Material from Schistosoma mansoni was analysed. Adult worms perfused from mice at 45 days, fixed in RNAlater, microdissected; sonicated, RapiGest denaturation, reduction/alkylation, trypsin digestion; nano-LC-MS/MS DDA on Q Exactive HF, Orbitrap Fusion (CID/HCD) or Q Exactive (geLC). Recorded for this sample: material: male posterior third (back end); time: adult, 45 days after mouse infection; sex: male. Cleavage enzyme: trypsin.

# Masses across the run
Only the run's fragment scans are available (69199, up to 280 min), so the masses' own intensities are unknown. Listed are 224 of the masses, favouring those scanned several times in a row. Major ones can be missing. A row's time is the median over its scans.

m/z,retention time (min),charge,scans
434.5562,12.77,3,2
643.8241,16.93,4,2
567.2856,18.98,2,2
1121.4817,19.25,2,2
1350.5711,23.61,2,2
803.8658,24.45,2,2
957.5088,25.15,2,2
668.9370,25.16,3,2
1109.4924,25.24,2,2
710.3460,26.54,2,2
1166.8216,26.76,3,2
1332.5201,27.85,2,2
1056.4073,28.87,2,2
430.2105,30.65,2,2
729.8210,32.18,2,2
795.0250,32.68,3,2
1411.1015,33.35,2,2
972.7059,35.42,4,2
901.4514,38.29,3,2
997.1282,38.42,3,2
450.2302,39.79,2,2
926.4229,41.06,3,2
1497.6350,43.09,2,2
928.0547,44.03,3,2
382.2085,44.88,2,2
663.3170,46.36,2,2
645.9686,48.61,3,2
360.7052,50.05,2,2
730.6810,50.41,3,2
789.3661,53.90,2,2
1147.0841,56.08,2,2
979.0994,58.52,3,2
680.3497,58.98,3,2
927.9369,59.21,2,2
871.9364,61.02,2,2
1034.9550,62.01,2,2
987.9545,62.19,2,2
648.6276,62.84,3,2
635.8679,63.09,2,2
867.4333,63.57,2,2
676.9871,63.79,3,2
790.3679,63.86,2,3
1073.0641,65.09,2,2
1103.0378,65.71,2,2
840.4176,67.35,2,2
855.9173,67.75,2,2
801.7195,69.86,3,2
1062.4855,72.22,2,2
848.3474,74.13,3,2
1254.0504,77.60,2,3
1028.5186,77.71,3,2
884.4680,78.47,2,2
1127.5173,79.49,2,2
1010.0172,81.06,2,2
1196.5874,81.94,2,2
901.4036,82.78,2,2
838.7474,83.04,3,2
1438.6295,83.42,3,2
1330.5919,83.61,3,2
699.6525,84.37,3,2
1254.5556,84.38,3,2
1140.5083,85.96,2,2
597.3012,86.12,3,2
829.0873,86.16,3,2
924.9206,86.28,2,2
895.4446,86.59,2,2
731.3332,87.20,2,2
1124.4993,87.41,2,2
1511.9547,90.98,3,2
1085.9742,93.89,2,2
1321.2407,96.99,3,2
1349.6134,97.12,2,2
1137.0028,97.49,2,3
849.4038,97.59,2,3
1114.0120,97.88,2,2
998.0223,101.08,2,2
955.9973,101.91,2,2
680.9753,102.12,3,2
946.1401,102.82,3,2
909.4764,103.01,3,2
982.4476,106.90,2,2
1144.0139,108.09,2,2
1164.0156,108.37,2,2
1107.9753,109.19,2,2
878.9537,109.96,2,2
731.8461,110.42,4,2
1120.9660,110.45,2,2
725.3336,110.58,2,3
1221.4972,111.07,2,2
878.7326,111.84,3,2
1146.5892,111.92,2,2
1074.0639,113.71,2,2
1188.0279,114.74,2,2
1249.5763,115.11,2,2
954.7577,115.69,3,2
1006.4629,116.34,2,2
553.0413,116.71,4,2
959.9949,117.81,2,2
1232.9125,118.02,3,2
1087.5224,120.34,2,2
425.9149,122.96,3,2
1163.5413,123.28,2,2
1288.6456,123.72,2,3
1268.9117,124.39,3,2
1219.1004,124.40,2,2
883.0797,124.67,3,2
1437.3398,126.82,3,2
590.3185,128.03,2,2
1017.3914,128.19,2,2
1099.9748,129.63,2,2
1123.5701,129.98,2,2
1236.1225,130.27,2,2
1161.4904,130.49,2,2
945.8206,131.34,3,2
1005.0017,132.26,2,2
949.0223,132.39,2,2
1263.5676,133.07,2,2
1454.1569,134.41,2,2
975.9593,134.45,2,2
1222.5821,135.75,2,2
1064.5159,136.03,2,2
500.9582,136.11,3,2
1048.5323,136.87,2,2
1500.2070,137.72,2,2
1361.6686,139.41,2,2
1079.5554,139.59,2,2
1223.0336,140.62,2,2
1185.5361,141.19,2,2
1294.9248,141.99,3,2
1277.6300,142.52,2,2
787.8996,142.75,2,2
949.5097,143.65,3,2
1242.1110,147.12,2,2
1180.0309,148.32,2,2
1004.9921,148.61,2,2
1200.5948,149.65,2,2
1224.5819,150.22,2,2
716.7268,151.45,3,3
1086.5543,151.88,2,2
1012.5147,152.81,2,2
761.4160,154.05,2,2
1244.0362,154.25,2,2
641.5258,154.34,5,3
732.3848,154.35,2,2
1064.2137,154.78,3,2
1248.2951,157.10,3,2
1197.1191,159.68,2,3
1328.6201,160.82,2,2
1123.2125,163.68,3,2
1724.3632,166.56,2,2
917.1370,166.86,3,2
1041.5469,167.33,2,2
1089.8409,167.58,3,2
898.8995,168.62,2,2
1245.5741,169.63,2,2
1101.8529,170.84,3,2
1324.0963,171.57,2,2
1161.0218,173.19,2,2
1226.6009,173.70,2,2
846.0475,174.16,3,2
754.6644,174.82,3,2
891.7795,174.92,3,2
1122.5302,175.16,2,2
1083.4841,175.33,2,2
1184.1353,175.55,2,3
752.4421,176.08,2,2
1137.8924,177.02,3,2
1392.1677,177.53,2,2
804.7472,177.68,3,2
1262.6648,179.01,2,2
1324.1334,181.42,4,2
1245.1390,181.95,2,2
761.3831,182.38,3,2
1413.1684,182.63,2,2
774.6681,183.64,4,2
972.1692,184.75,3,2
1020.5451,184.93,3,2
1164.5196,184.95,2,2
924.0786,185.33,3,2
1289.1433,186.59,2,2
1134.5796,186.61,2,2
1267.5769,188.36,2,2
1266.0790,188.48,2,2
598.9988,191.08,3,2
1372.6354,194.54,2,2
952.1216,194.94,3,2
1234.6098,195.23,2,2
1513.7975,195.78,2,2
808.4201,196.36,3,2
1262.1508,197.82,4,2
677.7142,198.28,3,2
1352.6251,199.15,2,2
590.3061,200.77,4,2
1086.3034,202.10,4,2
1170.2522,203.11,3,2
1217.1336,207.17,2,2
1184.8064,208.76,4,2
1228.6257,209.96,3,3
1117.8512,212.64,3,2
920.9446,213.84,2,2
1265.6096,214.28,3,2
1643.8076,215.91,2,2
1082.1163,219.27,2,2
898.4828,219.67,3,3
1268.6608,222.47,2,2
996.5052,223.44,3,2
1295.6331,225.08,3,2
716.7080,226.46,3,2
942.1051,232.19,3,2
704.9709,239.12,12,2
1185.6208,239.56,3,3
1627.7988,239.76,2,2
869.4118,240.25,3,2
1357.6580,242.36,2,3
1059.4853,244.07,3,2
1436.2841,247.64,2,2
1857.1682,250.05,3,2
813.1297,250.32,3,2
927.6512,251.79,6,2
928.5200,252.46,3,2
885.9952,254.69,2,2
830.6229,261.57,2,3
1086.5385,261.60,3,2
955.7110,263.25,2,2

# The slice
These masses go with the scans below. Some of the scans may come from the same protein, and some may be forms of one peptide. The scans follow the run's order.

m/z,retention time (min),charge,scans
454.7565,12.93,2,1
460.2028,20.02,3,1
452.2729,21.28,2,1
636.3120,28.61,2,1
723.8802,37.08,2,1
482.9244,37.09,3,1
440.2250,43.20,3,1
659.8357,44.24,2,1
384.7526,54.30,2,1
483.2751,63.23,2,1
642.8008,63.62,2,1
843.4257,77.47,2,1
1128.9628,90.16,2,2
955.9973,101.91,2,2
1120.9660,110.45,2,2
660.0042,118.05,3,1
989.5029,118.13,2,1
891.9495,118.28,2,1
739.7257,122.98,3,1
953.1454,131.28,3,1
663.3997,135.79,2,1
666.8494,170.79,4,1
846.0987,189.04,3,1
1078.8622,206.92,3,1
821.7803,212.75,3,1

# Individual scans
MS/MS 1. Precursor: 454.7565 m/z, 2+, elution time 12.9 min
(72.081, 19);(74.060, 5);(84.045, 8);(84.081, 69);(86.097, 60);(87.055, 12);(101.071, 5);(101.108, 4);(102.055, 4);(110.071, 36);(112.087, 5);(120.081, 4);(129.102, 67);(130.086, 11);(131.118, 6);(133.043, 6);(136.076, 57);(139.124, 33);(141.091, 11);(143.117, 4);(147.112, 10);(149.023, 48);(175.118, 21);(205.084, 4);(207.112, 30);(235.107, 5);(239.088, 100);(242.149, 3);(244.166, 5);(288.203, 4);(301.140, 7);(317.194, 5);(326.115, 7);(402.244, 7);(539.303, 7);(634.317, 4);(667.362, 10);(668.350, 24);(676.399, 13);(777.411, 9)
Proposed peptide: IQQHNLR
Probability: 98%
Competing matches: none close
Fragment assignments:
y1 175.118
y2 288.203
y3 402.244
y4 539.303
y5 667.362
b2 242.149
immonium Q-NH3 84.045
immonium L/I 86.097
immonium N 87.055
immonium Q 101.071
immonium H 110.071
immonium R-NH3 112.087

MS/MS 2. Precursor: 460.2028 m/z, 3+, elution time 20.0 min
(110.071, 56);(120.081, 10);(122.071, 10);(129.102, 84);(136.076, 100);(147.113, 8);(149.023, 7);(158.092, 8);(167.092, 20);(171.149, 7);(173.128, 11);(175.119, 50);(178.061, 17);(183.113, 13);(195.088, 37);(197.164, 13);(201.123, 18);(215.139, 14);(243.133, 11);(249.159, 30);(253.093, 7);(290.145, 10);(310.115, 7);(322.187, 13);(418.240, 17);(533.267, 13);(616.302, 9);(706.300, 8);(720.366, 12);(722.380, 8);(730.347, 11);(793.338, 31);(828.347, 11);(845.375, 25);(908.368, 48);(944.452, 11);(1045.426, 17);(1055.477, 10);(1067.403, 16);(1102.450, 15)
Proposed peptide: YIGHDSSC[Carbamidomethyl]HFR
Probability: 99%
Competing matches: none close
Fragment assignments:
y1 175.119
y2 322.187
y5 706.300
y6 793.338
y7 908.368
y8 1045.426
y9 1102.450
y1-NH3 158.092
a2 249.159
int GH-CO 167.092
int GH 195.088
int HD 253.093
int GHD 310.115
immonium H 110.071
immonium F 120.081
immonium Y 136.076

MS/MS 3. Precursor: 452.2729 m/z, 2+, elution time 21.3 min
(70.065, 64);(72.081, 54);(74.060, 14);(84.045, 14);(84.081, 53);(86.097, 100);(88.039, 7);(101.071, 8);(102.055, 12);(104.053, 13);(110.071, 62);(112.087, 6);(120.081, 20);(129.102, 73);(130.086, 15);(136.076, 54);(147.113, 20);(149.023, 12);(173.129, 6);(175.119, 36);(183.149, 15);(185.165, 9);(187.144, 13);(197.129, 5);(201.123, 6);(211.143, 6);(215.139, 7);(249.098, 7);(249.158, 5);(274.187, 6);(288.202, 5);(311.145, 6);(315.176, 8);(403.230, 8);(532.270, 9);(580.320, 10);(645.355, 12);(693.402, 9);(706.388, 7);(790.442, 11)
Proposed peptide: IPLYNRK
Probability: 99%
Competing matches: none close
Fragment assignments:
y1 147.113
y4 580.320
y5 693.402
b2 211.143
y1-H2O 129.102
y1-NH3 130.086
a2 183.149
immonium P 70.065
immonium K-NH3 84.081
immonium L/I 86.097
immonium R-NH3 112.087
immonium Y 136.076

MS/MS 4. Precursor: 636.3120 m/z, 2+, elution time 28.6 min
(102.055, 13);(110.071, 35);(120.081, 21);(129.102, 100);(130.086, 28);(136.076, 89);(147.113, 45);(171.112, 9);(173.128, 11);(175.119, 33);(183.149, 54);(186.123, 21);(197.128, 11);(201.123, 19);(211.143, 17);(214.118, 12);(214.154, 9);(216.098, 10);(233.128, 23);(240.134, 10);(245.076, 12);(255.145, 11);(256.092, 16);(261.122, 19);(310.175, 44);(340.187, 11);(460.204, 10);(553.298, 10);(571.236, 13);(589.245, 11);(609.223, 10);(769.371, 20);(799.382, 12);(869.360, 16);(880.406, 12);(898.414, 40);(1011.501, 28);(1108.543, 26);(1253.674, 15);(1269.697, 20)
Proposed peptide: YPIESEKDYK
Probability: 99%
Competing matches: none close
Fragment assignments:
y1 147.113
y2 310.175
y4 553.298
y6 769.371
y7 898.414
y8 1011.501
y9 1108.543
b2 261.122
y1-H2O 129.102
y1-NH3 130.086
y7-H2O 880.406
a2 233.128
int PI-CO 183.149
int PI 211.143
int PIE 340.187
int SEKD 460.204
immonium E 102.055
immonium Y 136.076

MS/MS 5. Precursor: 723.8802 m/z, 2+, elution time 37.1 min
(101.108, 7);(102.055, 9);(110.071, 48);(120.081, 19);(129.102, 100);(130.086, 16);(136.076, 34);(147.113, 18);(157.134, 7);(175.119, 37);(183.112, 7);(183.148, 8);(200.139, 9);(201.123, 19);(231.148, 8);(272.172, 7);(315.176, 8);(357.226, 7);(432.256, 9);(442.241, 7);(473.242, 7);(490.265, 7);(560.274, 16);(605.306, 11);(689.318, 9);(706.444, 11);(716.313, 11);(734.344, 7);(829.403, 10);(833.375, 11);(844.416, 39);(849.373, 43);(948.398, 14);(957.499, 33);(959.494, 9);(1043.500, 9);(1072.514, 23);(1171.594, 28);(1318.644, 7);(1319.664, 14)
Proposed peptide: KFVDLPARDEEK
Probability: 99%
Competing matches: none close
Fragment assignments:
y1 147.113
y7 844.416
y8 957.499
y9 1072.514
y11 1318.644
b4 490.265
b10 1171.594
y1-H2O 129.102
y1-NH3 130.086
b3-H2O 357.226
b4-NH3 473.242
a1 101.108
immonium E 102.055
immonium F 120.081

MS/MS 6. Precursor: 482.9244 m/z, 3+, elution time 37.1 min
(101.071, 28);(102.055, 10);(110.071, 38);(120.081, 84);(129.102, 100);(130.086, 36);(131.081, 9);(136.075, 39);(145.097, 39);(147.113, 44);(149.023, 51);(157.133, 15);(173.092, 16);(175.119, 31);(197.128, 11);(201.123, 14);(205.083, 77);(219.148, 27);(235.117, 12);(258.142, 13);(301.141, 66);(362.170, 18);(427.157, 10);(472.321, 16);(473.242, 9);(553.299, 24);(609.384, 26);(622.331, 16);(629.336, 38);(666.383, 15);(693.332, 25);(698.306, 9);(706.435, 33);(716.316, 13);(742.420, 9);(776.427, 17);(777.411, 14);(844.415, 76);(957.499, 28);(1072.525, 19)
The same neutral mass as scan 5, at another charge and at about the same time. Recurring here: that scan's y1, y7, y8 and y9.
Proposed peptide: KFVDLPARDEEK
Probability: 90%
Competing matches: none close
Fragment assignments:
y1 147.113
y7 844.415
y8 957.499
y9 1072.525
y1-H2O 129.102
y1-NH3 130.086
y2-H2O 258.142
b4-NH3 473.242
int FVD 362.170
int PARDEE 698.306
immonium E 102.055
immonium F 120.081

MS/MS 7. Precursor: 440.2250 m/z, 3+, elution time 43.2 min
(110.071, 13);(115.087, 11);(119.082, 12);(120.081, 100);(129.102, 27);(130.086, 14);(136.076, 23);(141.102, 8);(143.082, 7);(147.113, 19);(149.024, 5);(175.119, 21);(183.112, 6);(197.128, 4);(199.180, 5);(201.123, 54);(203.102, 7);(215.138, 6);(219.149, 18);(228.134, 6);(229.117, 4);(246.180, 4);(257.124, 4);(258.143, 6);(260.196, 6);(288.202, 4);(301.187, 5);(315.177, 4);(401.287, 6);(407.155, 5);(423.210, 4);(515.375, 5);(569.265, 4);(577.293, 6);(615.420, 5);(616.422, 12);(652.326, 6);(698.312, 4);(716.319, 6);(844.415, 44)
Proposed peptide: FVDLPARDEEK
Probability: 90%
Competing matches: none close
Fragment assignments:
y1 147.113
y3++ 203.102
y7 844.415
y1-H2O 129.102
y1-NH3 130.086
y2-H2O 258.143
y10-H2O++ 577.293
a2 219.149
int DL-CO 201.123
int DL 229.117
int PARDE 569.265
int PARDEE 698.312
immonium F 120.081

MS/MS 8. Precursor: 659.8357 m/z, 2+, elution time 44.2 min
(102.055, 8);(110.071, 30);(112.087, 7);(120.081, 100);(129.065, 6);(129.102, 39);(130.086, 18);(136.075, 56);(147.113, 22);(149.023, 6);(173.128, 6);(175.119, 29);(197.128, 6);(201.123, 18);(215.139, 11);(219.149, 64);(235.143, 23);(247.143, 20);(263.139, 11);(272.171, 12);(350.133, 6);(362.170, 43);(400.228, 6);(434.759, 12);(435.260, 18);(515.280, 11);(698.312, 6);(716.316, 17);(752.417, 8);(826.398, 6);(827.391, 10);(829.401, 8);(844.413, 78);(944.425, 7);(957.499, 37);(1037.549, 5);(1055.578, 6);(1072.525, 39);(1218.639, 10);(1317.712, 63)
Relative to scan 5, this peptide measures about 128.09 Da lighter. The peaks in common include scan 5's y1, y7, y8 and y9. Moved by the same mass: that scan's b4 to 362.170 (b3 here).
Proposed peptide: FVDLPARDEEK
Probability: 99%
Competing matches: none close
Fragment assignments:
y1 147.113
y7 844.413
y8 957.499
y9 1072.525
b2 247.143
b3 362.170
b7++ 400.228
y1-H2O 129.102
y1-NH3 130.086
y7-H2O 826.398
y7-NH3 827.391
a2 219.149
int PARDEE 698.312
immonium E 102.055
immonium R-NH3 112.087
immonium F 120.081

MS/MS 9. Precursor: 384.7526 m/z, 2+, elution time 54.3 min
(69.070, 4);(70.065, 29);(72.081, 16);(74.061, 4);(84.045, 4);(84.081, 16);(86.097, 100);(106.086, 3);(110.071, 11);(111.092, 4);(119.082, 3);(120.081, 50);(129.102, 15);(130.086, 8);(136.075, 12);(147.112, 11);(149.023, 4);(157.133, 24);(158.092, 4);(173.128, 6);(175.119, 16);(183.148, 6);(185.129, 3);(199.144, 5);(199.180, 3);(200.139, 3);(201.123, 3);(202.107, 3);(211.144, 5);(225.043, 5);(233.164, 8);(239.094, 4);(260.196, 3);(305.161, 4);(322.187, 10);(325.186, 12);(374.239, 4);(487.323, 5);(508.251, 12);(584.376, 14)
Proposed peptide: AIPLNLK
Probability: 85%
Competing matches: none close
Fragment assignments:
y1 147.112
y2 260.196
y3 374.239
y4 487.323
y5 584.376
b2 185.129
y1-H2O 129.102
y1-NH3 130.086
a2 157.133
int IP-CO 183.148
int IP 211.144
int PLN 325.186
immonium P 70.065
immonium K-NH3 84.081
immonium L/I 86.097

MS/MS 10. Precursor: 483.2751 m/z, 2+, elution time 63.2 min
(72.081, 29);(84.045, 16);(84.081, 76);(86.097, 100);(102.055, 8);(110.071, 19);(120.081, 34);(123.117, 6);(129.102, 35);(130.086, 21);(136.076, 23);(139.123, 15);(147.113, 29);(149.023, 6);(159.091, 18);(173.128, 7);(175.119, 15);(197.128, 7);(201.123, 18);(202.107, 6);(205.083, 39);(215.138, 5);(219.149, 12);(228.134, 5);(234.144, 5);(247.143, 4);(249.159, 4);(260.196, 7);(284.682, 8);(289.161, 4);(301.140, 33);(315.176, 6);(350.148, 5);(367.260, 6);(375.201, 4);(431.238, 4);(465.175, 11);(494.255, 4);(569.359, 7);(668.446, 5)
Proposed peptide: KDYWLIK
Probability: 50%
Competing matches: none close
Fragment assignments:
y1 147.113
y2 260.196
y1-H2O 129.102
y1-NH3 130.086
int DYW 465.175
immonium K-NH3 84.081
immonium L/I 86.097
immonium Y 136.076
immonium W 159.091

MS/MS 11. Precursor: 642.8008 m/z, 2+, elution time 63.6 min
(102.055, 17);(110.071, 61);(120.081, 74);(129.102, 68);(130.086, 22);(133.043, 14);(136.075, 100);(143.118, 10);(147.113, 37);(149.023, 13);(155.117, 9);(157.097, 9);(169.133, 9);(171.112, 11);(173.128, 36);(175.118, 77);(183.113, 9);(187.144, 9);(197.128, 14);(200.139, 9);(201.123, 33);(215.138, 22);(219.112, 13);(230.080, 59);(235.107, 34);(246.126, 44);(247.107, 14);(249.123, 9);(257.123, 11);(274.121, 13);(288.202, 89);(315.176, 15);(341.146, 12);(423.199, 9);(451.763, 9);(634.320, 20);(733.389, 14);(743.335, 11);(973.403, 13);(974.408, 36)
Proposed peptide: not identified

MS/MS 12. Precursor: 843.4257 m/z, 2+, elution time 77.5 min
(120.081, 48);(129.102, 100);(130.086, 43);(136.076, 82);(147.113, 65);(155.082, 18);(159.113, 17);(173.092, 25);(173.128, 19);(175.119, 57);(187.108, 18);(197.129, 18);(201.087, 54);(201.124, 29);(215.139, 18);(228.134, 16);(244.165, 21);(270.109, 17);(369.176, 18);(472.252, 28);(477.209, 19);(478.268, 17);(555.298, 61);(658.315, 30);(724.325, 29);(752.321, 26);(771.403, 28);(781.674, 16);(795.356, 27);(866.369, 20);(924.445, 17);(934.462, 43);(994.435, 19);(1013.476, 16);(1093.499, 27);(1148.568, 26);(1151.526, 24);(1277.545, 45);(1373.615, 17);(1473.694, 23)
Proposed peptide: VSSTYTYLLADSHTK
Probability: 85%
Competing matches: none close
Fragment assignments:
y1 147.113
y4 472.252
y6 658.315
y7 771.403
b2 187.108
y1-H2O 129.102
y1-NH3 130.086
a2 159.113
immonium Y 136.076

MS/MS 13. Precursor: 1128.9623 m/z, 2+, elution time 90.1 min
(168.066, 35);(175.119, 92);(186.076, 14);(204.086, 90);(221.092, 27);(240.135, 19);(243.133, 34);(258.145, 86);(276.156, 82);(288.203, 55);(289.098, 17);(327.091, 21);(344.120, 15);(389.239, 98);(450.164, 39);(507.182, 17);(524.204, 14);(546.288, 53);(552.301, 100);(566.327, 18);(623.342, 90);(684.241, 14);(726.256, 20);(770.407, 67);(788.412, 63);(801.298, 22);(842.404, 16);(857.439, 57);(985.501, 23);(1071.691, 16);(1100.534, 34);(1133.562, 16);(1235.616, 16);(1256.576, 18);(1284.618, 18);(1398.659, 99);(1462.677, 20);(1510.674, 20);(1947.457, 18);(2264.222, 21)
Proposed peptide: YGNDGC[Carbamidomethyl]QGGTM[Oxidation]DQSFAYLEK
Probability: 99%
Competing matches: none close
Fragment assignments:
y2 276.156
y3 389.239
y4 552.301
y5 623.342
y6 770.407
y7 857.439
y8 985.501
y9 1100.534
y13 1462.677
b2 221.092
b4 450.164
b5 507.182
y2-H2O 258.145
y11-CH4SO 1284.618
y13-CH4SO 1398.659
int LE 243.133
int C[Carbamidomethyl]Q 289.098
int GNDG 344.120

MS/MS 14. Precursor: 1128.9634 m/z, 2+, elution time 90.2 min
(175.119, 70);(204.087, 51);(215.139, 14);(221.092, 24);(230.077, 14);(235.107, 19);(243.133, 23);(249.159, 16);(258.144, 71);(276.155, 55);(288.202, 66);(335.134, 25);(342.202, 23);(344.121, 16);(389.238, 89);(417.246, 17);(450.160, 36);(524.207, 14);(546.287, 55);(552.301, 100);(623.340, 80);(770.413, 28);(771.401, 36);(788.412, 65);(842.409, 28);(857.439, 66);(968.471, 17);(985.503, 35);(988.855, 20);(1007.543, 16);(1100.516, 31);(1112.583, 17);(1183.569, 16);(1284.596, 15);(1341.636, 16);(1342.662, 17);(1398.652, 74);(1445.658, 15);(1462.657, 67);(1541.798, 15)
The same precursor as scan 13 and at about the same time. The peaks in common include scan 13's y3, y4, y5, y6, y7, y8, y9 and y13.
Proposed peptide: YGNDGC[Carbamidomethyl]QGGTM[Oxidation]DQSFAYLEK
Probability: 99%
Competing matches: none close
Fragment assignments:
y2 276.155
y3 389.238
y4 552.301
y5 623.340
y6 770.413
y7 857.439
y8 985.503
y9 1100.516
y13 1462.657
b2 221.092
b3 335.134
b4 450.160
y2-H2O 258.144
y8-NH3 968.471
y10-CH4SO 1183.569
y12-CH4SO 1341.636
y13-CH4SO 1398.652
int LE-CO 215.139
int ND 230.077
int SF 235.107
int LE 243.133
int GNDG 344.121

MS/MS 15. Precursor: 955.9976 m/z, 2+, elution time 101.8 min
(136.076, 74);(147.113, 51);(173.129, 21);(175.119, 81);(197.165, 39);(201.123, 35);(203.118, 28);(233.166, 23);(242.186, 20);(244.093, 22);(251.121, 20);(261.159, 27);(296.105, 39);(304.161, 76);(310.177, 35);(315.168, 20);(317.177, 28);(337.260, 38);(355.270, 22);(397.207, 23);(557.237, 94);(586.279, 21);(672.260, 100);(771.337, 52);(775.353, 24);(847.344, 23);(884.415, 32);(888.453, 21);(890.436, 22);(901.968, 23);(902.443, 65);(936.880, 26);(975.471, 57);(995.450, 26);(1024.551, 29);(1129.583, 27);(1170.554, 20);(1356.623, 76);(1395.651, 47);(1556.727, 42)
Proposed peptide: KLISLSEQQLVDC[Carbamidomethyl]SYK
Probability: 99%
Competing matches: none close
Fragment assignments:
y1 147.113
y2 310.177
y3 397.207
y4 557.237
y5 672.260
y6 771.337
y7 884.415
y11 1356.623
y13 1556.727
b2 242.186
b3 355.270
y8-NH3 995.450
b3-H2O 337.260
int IS-CO 173.129
int IS 201.123
immonium Y 136.076

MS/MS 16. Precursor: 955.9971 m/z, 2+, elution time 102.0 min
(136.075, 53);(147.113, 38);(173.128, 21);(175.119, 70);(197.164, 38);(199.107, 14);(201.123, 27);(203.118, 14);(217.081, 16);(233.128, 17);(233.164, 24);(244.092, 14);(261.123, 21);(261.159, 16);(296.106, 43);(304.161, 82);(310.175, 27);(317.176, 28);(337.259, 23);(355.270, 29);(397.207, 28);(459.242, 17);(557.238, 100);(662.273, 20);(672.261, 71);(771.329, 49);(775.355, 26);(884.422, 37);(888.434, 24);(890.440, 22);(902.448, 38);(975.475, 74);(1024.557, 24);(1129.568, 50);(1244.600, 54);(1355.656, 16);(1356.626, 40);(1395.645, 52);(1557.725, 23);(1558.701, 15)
Same precursor as scan 15 and at about the same time. Shared peaks include scan 15's b3, y1, y2, y3, y4, y5, y6 and y7.
Proposed peptide: KLISLSEQQLVDC[Carbamidomethyl]SYK
Probability: 99%
Competing matches: none close
Fragment assignments:
y1 147.113
y2 310.175
y3 397.207
y4 557.238
y5 672.261
y6 771.329
y7 884.422
b3 355.270
b3-H2O 337.259
immonium Y 136.075

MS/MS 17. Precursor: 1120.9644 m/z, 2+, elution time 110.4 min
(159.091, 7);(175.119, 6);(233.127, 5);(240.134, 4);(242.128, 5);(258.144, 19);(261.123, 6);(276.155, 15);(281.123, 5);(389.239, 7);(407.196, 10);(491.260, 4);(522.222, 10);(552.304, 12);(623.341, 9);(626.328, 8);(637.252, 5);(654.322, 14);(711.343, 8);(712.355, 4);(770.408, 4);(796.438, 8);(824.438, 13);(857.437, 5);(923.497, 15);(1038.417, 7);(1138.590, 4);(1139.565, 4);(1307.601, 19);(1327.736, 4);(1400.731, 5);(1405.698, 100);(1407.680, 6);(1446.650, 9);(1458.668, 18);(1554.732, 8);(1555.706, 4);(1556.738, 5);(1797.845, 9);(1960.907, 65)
Against scan 13, this peptide measures about 16.00 Da lighter. Shared peaks include that scan's y2, y3, y4, y5, y6 and y7.
Proposed peptide: YGNDGC[Carbamidomethyl]QGGTMDQSFAYLEK
Probability: 90%
Competing matches: none close
Fragment assignments:
y2 276.155
y3 389.239
y4 552.304
y5 623.341
y6 770.408
y7 857.437
y13 1446.650
y2-H2O 258.144

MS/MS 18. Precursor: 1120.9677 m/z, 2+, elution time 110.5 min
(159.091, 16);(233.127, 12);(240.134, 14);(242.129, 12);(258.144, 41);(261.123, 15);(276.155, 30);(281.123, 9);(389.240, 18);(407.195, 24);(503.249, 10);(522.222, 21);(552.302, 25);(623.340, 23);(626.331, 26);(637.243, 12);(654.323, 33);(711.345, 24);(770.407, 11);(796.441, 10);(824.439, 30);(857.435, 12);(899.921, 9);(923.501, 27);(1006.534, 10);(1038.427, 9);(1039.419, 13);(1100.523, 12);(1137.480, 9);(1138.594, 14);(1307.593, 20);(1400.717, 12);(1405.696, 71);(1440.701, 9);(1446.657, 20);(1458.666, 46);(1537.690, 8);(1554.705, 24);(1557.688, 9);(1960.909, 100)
The same precursor as scan 17 and at about the same time. Recurring here: scan 17's y2, y3, y4, y5, y6, y7 and y13.
Proposed peptide: YGNDGC[Carbamidomethyl]QGGTMDQSFAYLEK
Probability: 90%
Competing matches: none close
Fragment assignments:
y2 276.155
y3 389.240
y4 552.302
y5 623.340
y6 770.407
y7 857.435
y9 1100.523
y13 1446.657
y19++ 1039.419
y2-H2O 258.144
y14-NH3 1557.688

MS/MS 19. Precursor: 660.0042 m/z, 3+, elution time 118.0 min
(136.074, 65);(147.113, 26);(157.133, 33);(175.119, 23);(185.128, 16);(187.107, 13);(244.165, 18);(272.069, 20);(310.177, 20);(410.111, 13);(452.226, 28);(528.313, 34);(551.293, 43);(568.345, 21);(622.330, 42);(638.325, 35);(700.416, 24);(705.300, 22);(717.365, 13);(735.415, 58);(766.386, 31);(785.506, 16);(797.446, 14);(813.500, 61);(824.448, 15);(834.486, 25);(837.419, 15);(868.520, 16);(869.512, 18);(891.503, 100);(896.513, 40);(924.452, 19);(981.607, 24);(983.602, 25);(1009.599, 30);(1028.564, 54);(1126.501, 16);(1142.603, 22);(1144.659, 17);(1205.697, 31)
Proposed peptide: QC[Carbamidomethyl]SSFLLNHGVLAVGYGR
Probability: 99%
Competing matches: none close
Fragment assignments:
y1 175.119
y4 452.226
y5 551.293
y6 622.330
y7 735.415
y8 834.486
y9 891.503
y10 1028.564
y11 1142.603
b2-NH3 272.069
b6-H2O 705.300
b10-H2O 1126.501
int LA-CO 157.133
int LA 185.128
immonium Y 136.074

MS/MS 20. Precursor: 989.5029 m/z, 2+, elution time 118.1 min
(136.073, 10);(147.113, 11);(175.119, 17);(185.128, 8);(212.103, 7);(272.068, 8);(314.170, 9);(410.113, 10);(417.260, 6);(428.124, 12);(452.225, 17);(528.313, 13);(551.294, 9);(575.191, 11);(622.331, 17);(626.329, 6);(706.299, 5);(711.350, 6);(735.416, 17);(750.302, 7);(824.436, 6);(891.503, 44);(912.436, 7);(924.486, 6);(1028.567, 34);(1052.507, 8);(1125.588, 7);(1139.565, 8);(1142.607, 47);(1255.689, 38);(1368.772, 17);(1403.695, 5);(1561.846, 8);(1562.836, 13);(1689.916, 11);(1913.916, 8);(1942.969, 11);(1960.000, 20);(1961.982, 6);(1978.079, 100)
The same neutral mass as scan 19, in a different charge state and at about the same time. Recurring here: scan 19's y1, y4, y5, y6, y7, y9, y10 and y11.
Proposed peptide: QC[Carbamidomethyl]SSFLLNHGVLAVGYGR
Probability: 99%
Competing matches: none close
Fragment assignments:
y1 175.119
y4 452.225
y5 551.294
y6 622.331
y7 735.416
y9 891.503
y10 1028.567
y11 1142.607
y12 1255.689
y13 1368.772
y16 1689.916
y11-NH3 1125.588
b2-NH3 272.068
int LA 185.128
immonium Y 136.073

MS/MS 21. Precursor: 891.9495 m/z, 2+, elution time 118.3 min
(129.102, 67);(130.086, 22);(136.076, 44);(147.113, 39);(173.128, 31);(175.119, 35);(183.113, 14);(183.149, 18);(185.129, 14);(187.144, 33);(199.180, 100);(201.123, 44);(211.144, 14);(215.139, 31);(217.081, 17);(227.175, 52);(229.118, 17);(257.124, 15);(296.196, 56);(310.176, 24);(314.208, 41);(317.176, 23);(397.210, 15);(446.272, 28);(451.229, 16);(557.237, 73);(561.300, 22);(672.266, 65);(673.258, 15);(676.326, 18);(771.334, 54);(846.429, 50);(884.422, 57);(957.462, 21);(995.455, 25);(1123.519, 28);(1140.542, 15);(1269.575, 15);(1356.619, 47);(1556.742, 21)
Against scan 16, this peptide measures about 128.10 Da lighter. Shared peaks include that scan's y1, y2, y3, y4, y5, y6 and y7. Shifted by that mass: scan 16's b3 to 227.175 (b2 here).
Proposed peptide: LISLSEQQLVDC[Carbamidomethyl]SYK
Probability: 99%
Competing matches: none close
Fragment assignments:
y1 147.113
y2 310.176
y3 397.210
y4 557.237
y5 672.266
y6 771.334
y7 884.422
y9 1140.542
y10 1269.575
y11 1356.619
y13 1556.742
b2 227.175
b3 314.208
y1-H2O 129.102
y1-NH3 130.086
y8-NH3 995.455
y9-NH3 1123.519
b3-H2O 296.196
a2 199.180
int IS-CO 173.128
int IS-H2O 183.113
int IS 201.123
int SE 217.081
int QQ 257.124
immonium Y 136.076
Likely co-fragmented peptide: VDKGVVPLAGTDNETTTQGLDDLASR/3 at m/z 891.45, with y1 175.119, y4 446.272, y5 561.300, y6 676.326, y8 846.429

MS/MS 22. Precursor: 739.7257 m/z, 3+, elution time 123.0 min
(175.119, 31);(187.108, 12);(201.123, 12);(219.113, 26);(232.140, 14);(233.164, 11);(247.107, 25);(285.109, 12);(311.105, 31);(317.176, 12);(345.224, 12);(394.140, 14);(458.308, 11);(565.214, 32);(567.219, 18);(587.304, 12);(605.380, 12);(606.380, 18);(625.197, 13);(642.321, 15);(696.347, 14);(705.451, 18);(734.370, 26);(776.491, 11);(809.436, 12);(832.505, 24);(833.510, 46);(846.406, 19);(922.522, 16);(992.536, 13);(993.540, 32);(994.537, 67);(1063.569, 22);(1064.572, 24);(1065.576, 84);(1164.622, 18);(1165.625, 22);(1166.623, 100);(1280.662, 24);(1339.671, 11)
Proposed peptide: HAHGALFVYDVTSVQSLSGVK via the M+2 peak
Probability: 35%
Competing matches: none close
Fragment assignments:
b6 587.304
b7 734.370
y4-NH3++ 187.108

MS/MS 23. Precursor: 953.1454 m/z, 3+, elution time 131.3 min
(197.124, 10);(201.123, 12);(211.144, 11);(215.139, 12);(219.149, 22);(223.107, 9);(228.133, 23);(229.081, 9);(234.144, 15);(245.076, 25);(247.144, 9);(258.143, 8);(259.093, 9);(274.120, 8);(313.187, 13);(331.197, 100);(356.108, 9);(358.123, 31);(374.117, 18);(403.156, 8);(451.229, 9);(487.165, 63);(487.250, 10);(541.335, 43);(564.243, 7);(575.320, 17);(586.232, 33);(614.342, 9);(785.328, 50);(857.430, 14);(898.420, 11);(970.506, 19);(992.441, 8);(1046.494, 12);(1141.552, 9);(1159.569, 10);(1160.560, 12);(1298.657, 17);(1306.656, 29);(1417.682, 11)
Proposed peptide: VFGNSPLWDDKKEELELSNDPLPSK
Probability: 90%
Competing matches: none close
Fragment assignments:
y2 234.144
y3 331.197
y5 541.335
y8 857.430
y9 970.506
b2 247.144
y3-H2O 313.187
a2 219.149
int DDKK 487.250

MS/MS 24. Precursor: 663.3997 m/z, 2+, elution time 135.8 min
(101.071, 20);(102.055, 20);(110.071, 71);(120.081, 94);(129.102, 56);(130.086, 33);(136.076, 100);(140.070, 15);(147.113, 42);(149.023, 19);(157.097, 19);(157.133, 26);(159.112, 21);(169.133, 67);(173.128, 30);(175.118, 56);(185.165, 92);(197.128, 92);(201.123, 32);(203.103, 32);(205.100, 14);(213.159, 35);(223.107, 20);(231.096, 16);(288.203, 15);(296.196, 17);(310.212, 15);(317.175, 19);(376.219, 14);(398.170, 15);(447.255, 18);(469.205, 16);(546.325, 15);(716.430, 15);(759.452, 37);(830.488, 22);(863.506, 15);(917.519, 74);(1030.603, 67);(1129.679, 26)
Proposed peptide: VPVLSAGGPLIFR
Probability: 99%
Competing matches: none close
Fragment assignments:
y1 175.118
y7 759.452
y8 830.488
y9 917.519
y10 1030.603
y11 1129.679
b2 197.128
b3 296.196
a2 169.133
int PVL 310.212
immonium F 120.081
Likely co-fragmented peptide: VISYFAVVAAASK/2 at m/z 663.38, with y1 147.113, b2 213.159, y4 376.219, y5 447.255, y6 546.325, y8 716.430

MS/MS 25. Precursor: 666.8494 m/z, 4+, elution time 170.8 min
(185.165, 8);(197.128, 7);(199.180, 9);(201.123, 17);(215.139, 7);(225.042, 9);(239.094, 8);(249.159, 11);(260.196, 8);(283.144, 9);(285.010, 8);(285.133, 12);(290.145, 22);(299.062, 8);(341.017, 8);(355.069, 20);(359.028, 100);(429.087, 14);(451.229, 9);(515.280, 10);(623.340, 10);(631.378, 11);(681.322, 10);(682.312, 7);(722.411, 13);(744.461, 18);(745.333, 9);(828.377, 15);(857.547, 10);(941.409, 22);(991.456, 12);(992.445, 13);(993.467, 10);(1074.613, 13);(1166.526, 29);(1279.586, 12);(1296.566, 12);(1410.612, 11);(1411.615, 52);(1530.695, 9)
Proposed peptide: KFYHSYDPQLEWNVLLNSGILK
Probability: 90%
Competing matches: none close
Fragment assignments:
y2 260.196
y6 631.378
y7 744.461
y8 857.547
b7 941.409
b9 1166.526
Likely co-fragmented peptide: HFGSYVTHETHNFIYFYLDDR/4 at m/z 666.06, with b2 285.133, y2 290.145, y5 681.322, y7 991.456, b11 1296.566, b12 1410.612

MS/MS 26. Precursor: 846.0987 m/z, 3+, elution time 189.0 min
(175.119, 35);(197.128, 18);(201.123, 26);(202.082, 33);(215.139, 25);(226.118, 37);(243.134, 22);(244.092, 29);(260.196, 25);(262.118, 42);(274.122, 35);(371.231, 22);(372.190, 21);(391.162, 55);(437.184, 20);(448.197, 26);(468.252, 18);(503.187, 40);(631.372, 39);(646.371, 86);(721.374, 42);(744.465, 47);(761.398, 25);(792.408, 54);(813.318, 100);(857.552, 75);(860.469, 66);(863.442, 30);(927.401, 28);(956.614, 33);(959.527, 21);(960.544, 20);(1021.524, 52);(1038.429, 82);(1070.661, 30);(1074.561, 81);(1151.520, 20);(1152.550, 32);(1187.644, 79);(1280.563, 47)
Relative to scan 25, the neutral mass is about 128.09 Da lighter. Shared peaks include that scan's y2, y6, y7 and y8. Moved by the same mass: that scan's b7 to 813.318 (b6 here), b9 to 1038.429 (b8 here).
Proposed peptide: FYHSYDPQLEWNVLLNSGILK
Probability: 99%
Competing matches: none close
Fragment assignments:
y2 260.196
y6 631.372
y7 744.465
y8 857.552
y9 956.614
y10 1070.661
b3 448.197
b6 813.318
b8 1038.429
b9 1151.520
b10 1280.563
int SGIL 371.231
int LNSG 372.190
int HSYD 503.187
Likely co-fragmented peptide: FNEILDVVDGIMVAR/2 at m/z 845.95, with y1 175.119, b2 262.118, b3 391.162, y6 646.371, y7 761.398, y8 860.469, y9 959.527, y10 1074.561, y11 1187.644

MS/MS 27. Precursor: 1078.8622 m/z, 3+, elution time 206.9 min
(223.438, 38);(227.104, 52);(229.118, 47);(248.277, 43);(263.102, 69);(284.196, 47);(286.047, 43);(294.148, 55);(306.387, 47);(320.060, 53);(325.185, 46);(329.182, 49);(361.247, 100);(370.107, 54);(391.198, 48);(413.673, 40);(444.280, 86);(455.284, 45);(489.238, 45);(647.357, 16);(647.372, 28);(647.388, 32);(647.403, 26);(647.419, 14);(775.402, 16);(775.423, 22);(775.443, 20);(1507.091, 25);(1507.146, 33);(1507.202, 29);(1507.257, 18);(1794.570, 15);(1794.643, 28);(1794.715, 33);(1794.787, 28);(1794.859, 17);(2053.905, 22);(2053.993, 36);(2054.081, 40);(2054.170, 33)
Proposed peptide: none found

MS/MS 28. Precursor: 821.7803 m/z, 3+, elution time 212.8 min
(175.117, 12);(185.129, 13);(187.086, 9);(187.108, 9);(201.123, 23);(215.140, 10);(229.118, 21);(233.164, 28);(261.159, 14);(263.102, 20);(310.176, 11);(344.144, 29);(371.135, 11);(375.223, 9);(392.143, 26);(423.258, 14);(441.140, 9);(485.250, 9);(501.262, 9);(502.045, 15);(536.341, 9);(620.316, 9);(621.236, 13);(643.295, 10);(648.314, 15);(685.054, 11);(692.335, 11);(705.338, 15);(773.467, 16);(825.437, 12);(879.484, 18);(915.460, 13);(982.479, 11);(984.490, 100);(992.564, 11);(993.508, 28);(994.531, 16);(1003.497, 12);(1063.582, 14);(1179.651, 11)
Proposed peptide: ALYHYGPISVAIDALDDLILYK
Probability: 90%
Competing matches: none close
Fragment assignments:
y2 310.176
y3 423.258
y4 536.341
y7 879.484
y8 992.564
b2 185.129
b4 485.250
b5 648.314
b6 705.338
b8 915.460
b9-H2O 984.490
a5 620.316
int LDD 344.144

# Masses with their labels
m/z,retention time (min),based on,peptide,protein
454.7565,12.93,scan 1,IQQHNLR,Cathepsin L (A0A5K4FCS2)
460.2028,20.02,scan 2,YIGHDSSC[Carbamidomethyl]HFR,Cathepsin L (A0A5K4FCS2)
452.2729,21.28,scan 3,IPLYNRK,Cytochrome b-c1 complex subunit 10 (A0A146MGE6)
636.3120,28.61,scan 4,YPIESEKDYK,Cathepsin L (A0A5K4FCS2)
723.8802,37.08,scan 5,KFVDLPARDEEK,Cathepsin L (A0A5K4FCS2)
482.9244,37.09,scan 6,KFVDLPARDEEK,Cathepsin L (A0A5K4FCS2)
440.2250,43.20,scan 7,FVDLPARDEEK,Cathepsin L (A0A5K4FCS2)
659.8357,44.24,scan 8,FVDLPARDEEK,Cathepsin L (A0A5K4FCS2)
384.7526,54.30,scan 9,AIPLNLK,"Persulfide dioxygenase ETHE1, mitochondrial (A0A5K4F684)"
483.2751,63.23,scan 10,KDYWLIK (uncertain),"Cathepsin L (A0A5K4FCS2), if the peptide is right"
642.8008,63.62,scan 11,unassigned,-
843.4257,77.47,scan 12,VSSTYTYLLADSHTK,"Persulfide dioxygenase ETHE1, mitochondrial (A0A5K4F684)"
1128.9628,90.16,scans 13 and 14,YGNDGC[Carbamidomethyl]QGGTM[Oxidation]DQSFAYLEK,Cathepsin L (A0A5K4FCS2)
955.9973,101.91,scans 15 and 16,KLISLSEQQLVDC[Carbamidomethyl]SYK,Cathepsin L (A0A5K4FCS2)
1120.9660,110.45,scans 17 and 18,YGNDGC[Carbamidomethyl]QGGTMDQSFAYLEK,Cathepsin L (A0A5K4FCS2)
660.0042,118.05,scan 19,QC[Carbamidomethyl]SSFLLNHGVLAVGYGR,Cathepsin L (A0A5K4FCS2)
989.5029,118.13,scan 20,QC[Carbamidomethyl]SSFLLNHGVLAVGYGR,Cathepsin L (A0A5K4FCS2)
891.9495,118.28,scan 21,LISLSEQQLVDC[Carbamidomethyl]SYK,Cathepsin L (A0A5K4FCS2)
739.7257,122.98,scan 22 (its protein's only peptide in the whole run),HAHGALFVYDVTSVQSLSGVK via the M+2 peak (only a guess),"Rab-18, putative (A0A3Q0KSJ8), if the peptide is right (rests on one peptide)"
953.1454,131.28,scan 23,VFGNSPLWDDKKEELELSNDPLPSK,Cathepsin L (A0A5K4FCS2)
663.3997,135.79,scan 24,VPVLSAGGPLIFR,"Persulfide dioxygenase ETHE1, mitochondrial (A0A5K4F684)"
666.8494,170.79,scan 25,KFYHSYDPQLEWNVLLNSGILK,COX6C domain-containing protein (G4LX46)
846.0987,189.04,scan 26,FYHSYDPQLEWNVLLNSGILK,COX6C domain-containing protein (G4LX46)
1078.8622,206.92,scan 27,unassigned,-
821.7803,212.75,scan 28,ALYHYGPISVAIDALDDLILYK,Cathepsin L (A0A5K4FCS2)

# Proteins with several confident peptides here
- Scans 1, 2, 4, 5, 6, 7, 8, 13, 14, 15, 16, 17, 18, 19, 20, 21, 23 and 28: 11 peptides of Cathepsin L (A0A5K4FCS2). These scans cover residues 58-64, 95-119, 159-215, 225-236, 240-261 and 269-286 of its 330 residues. Scan 10 may belong here too.
- Scans 9, 12 and 24: 3 peptides of Persulfide dioxygenase ETHE1, mitochondrial (A0A5K4F684). These scans cover residues 5-17, 23-37 and 230-236 of its 242 residues.
- Scans 25 and 26: 2 peptides of COX6C domain-containing protein (G4LX46). These scans cover residues 46-67 of its 80 residues.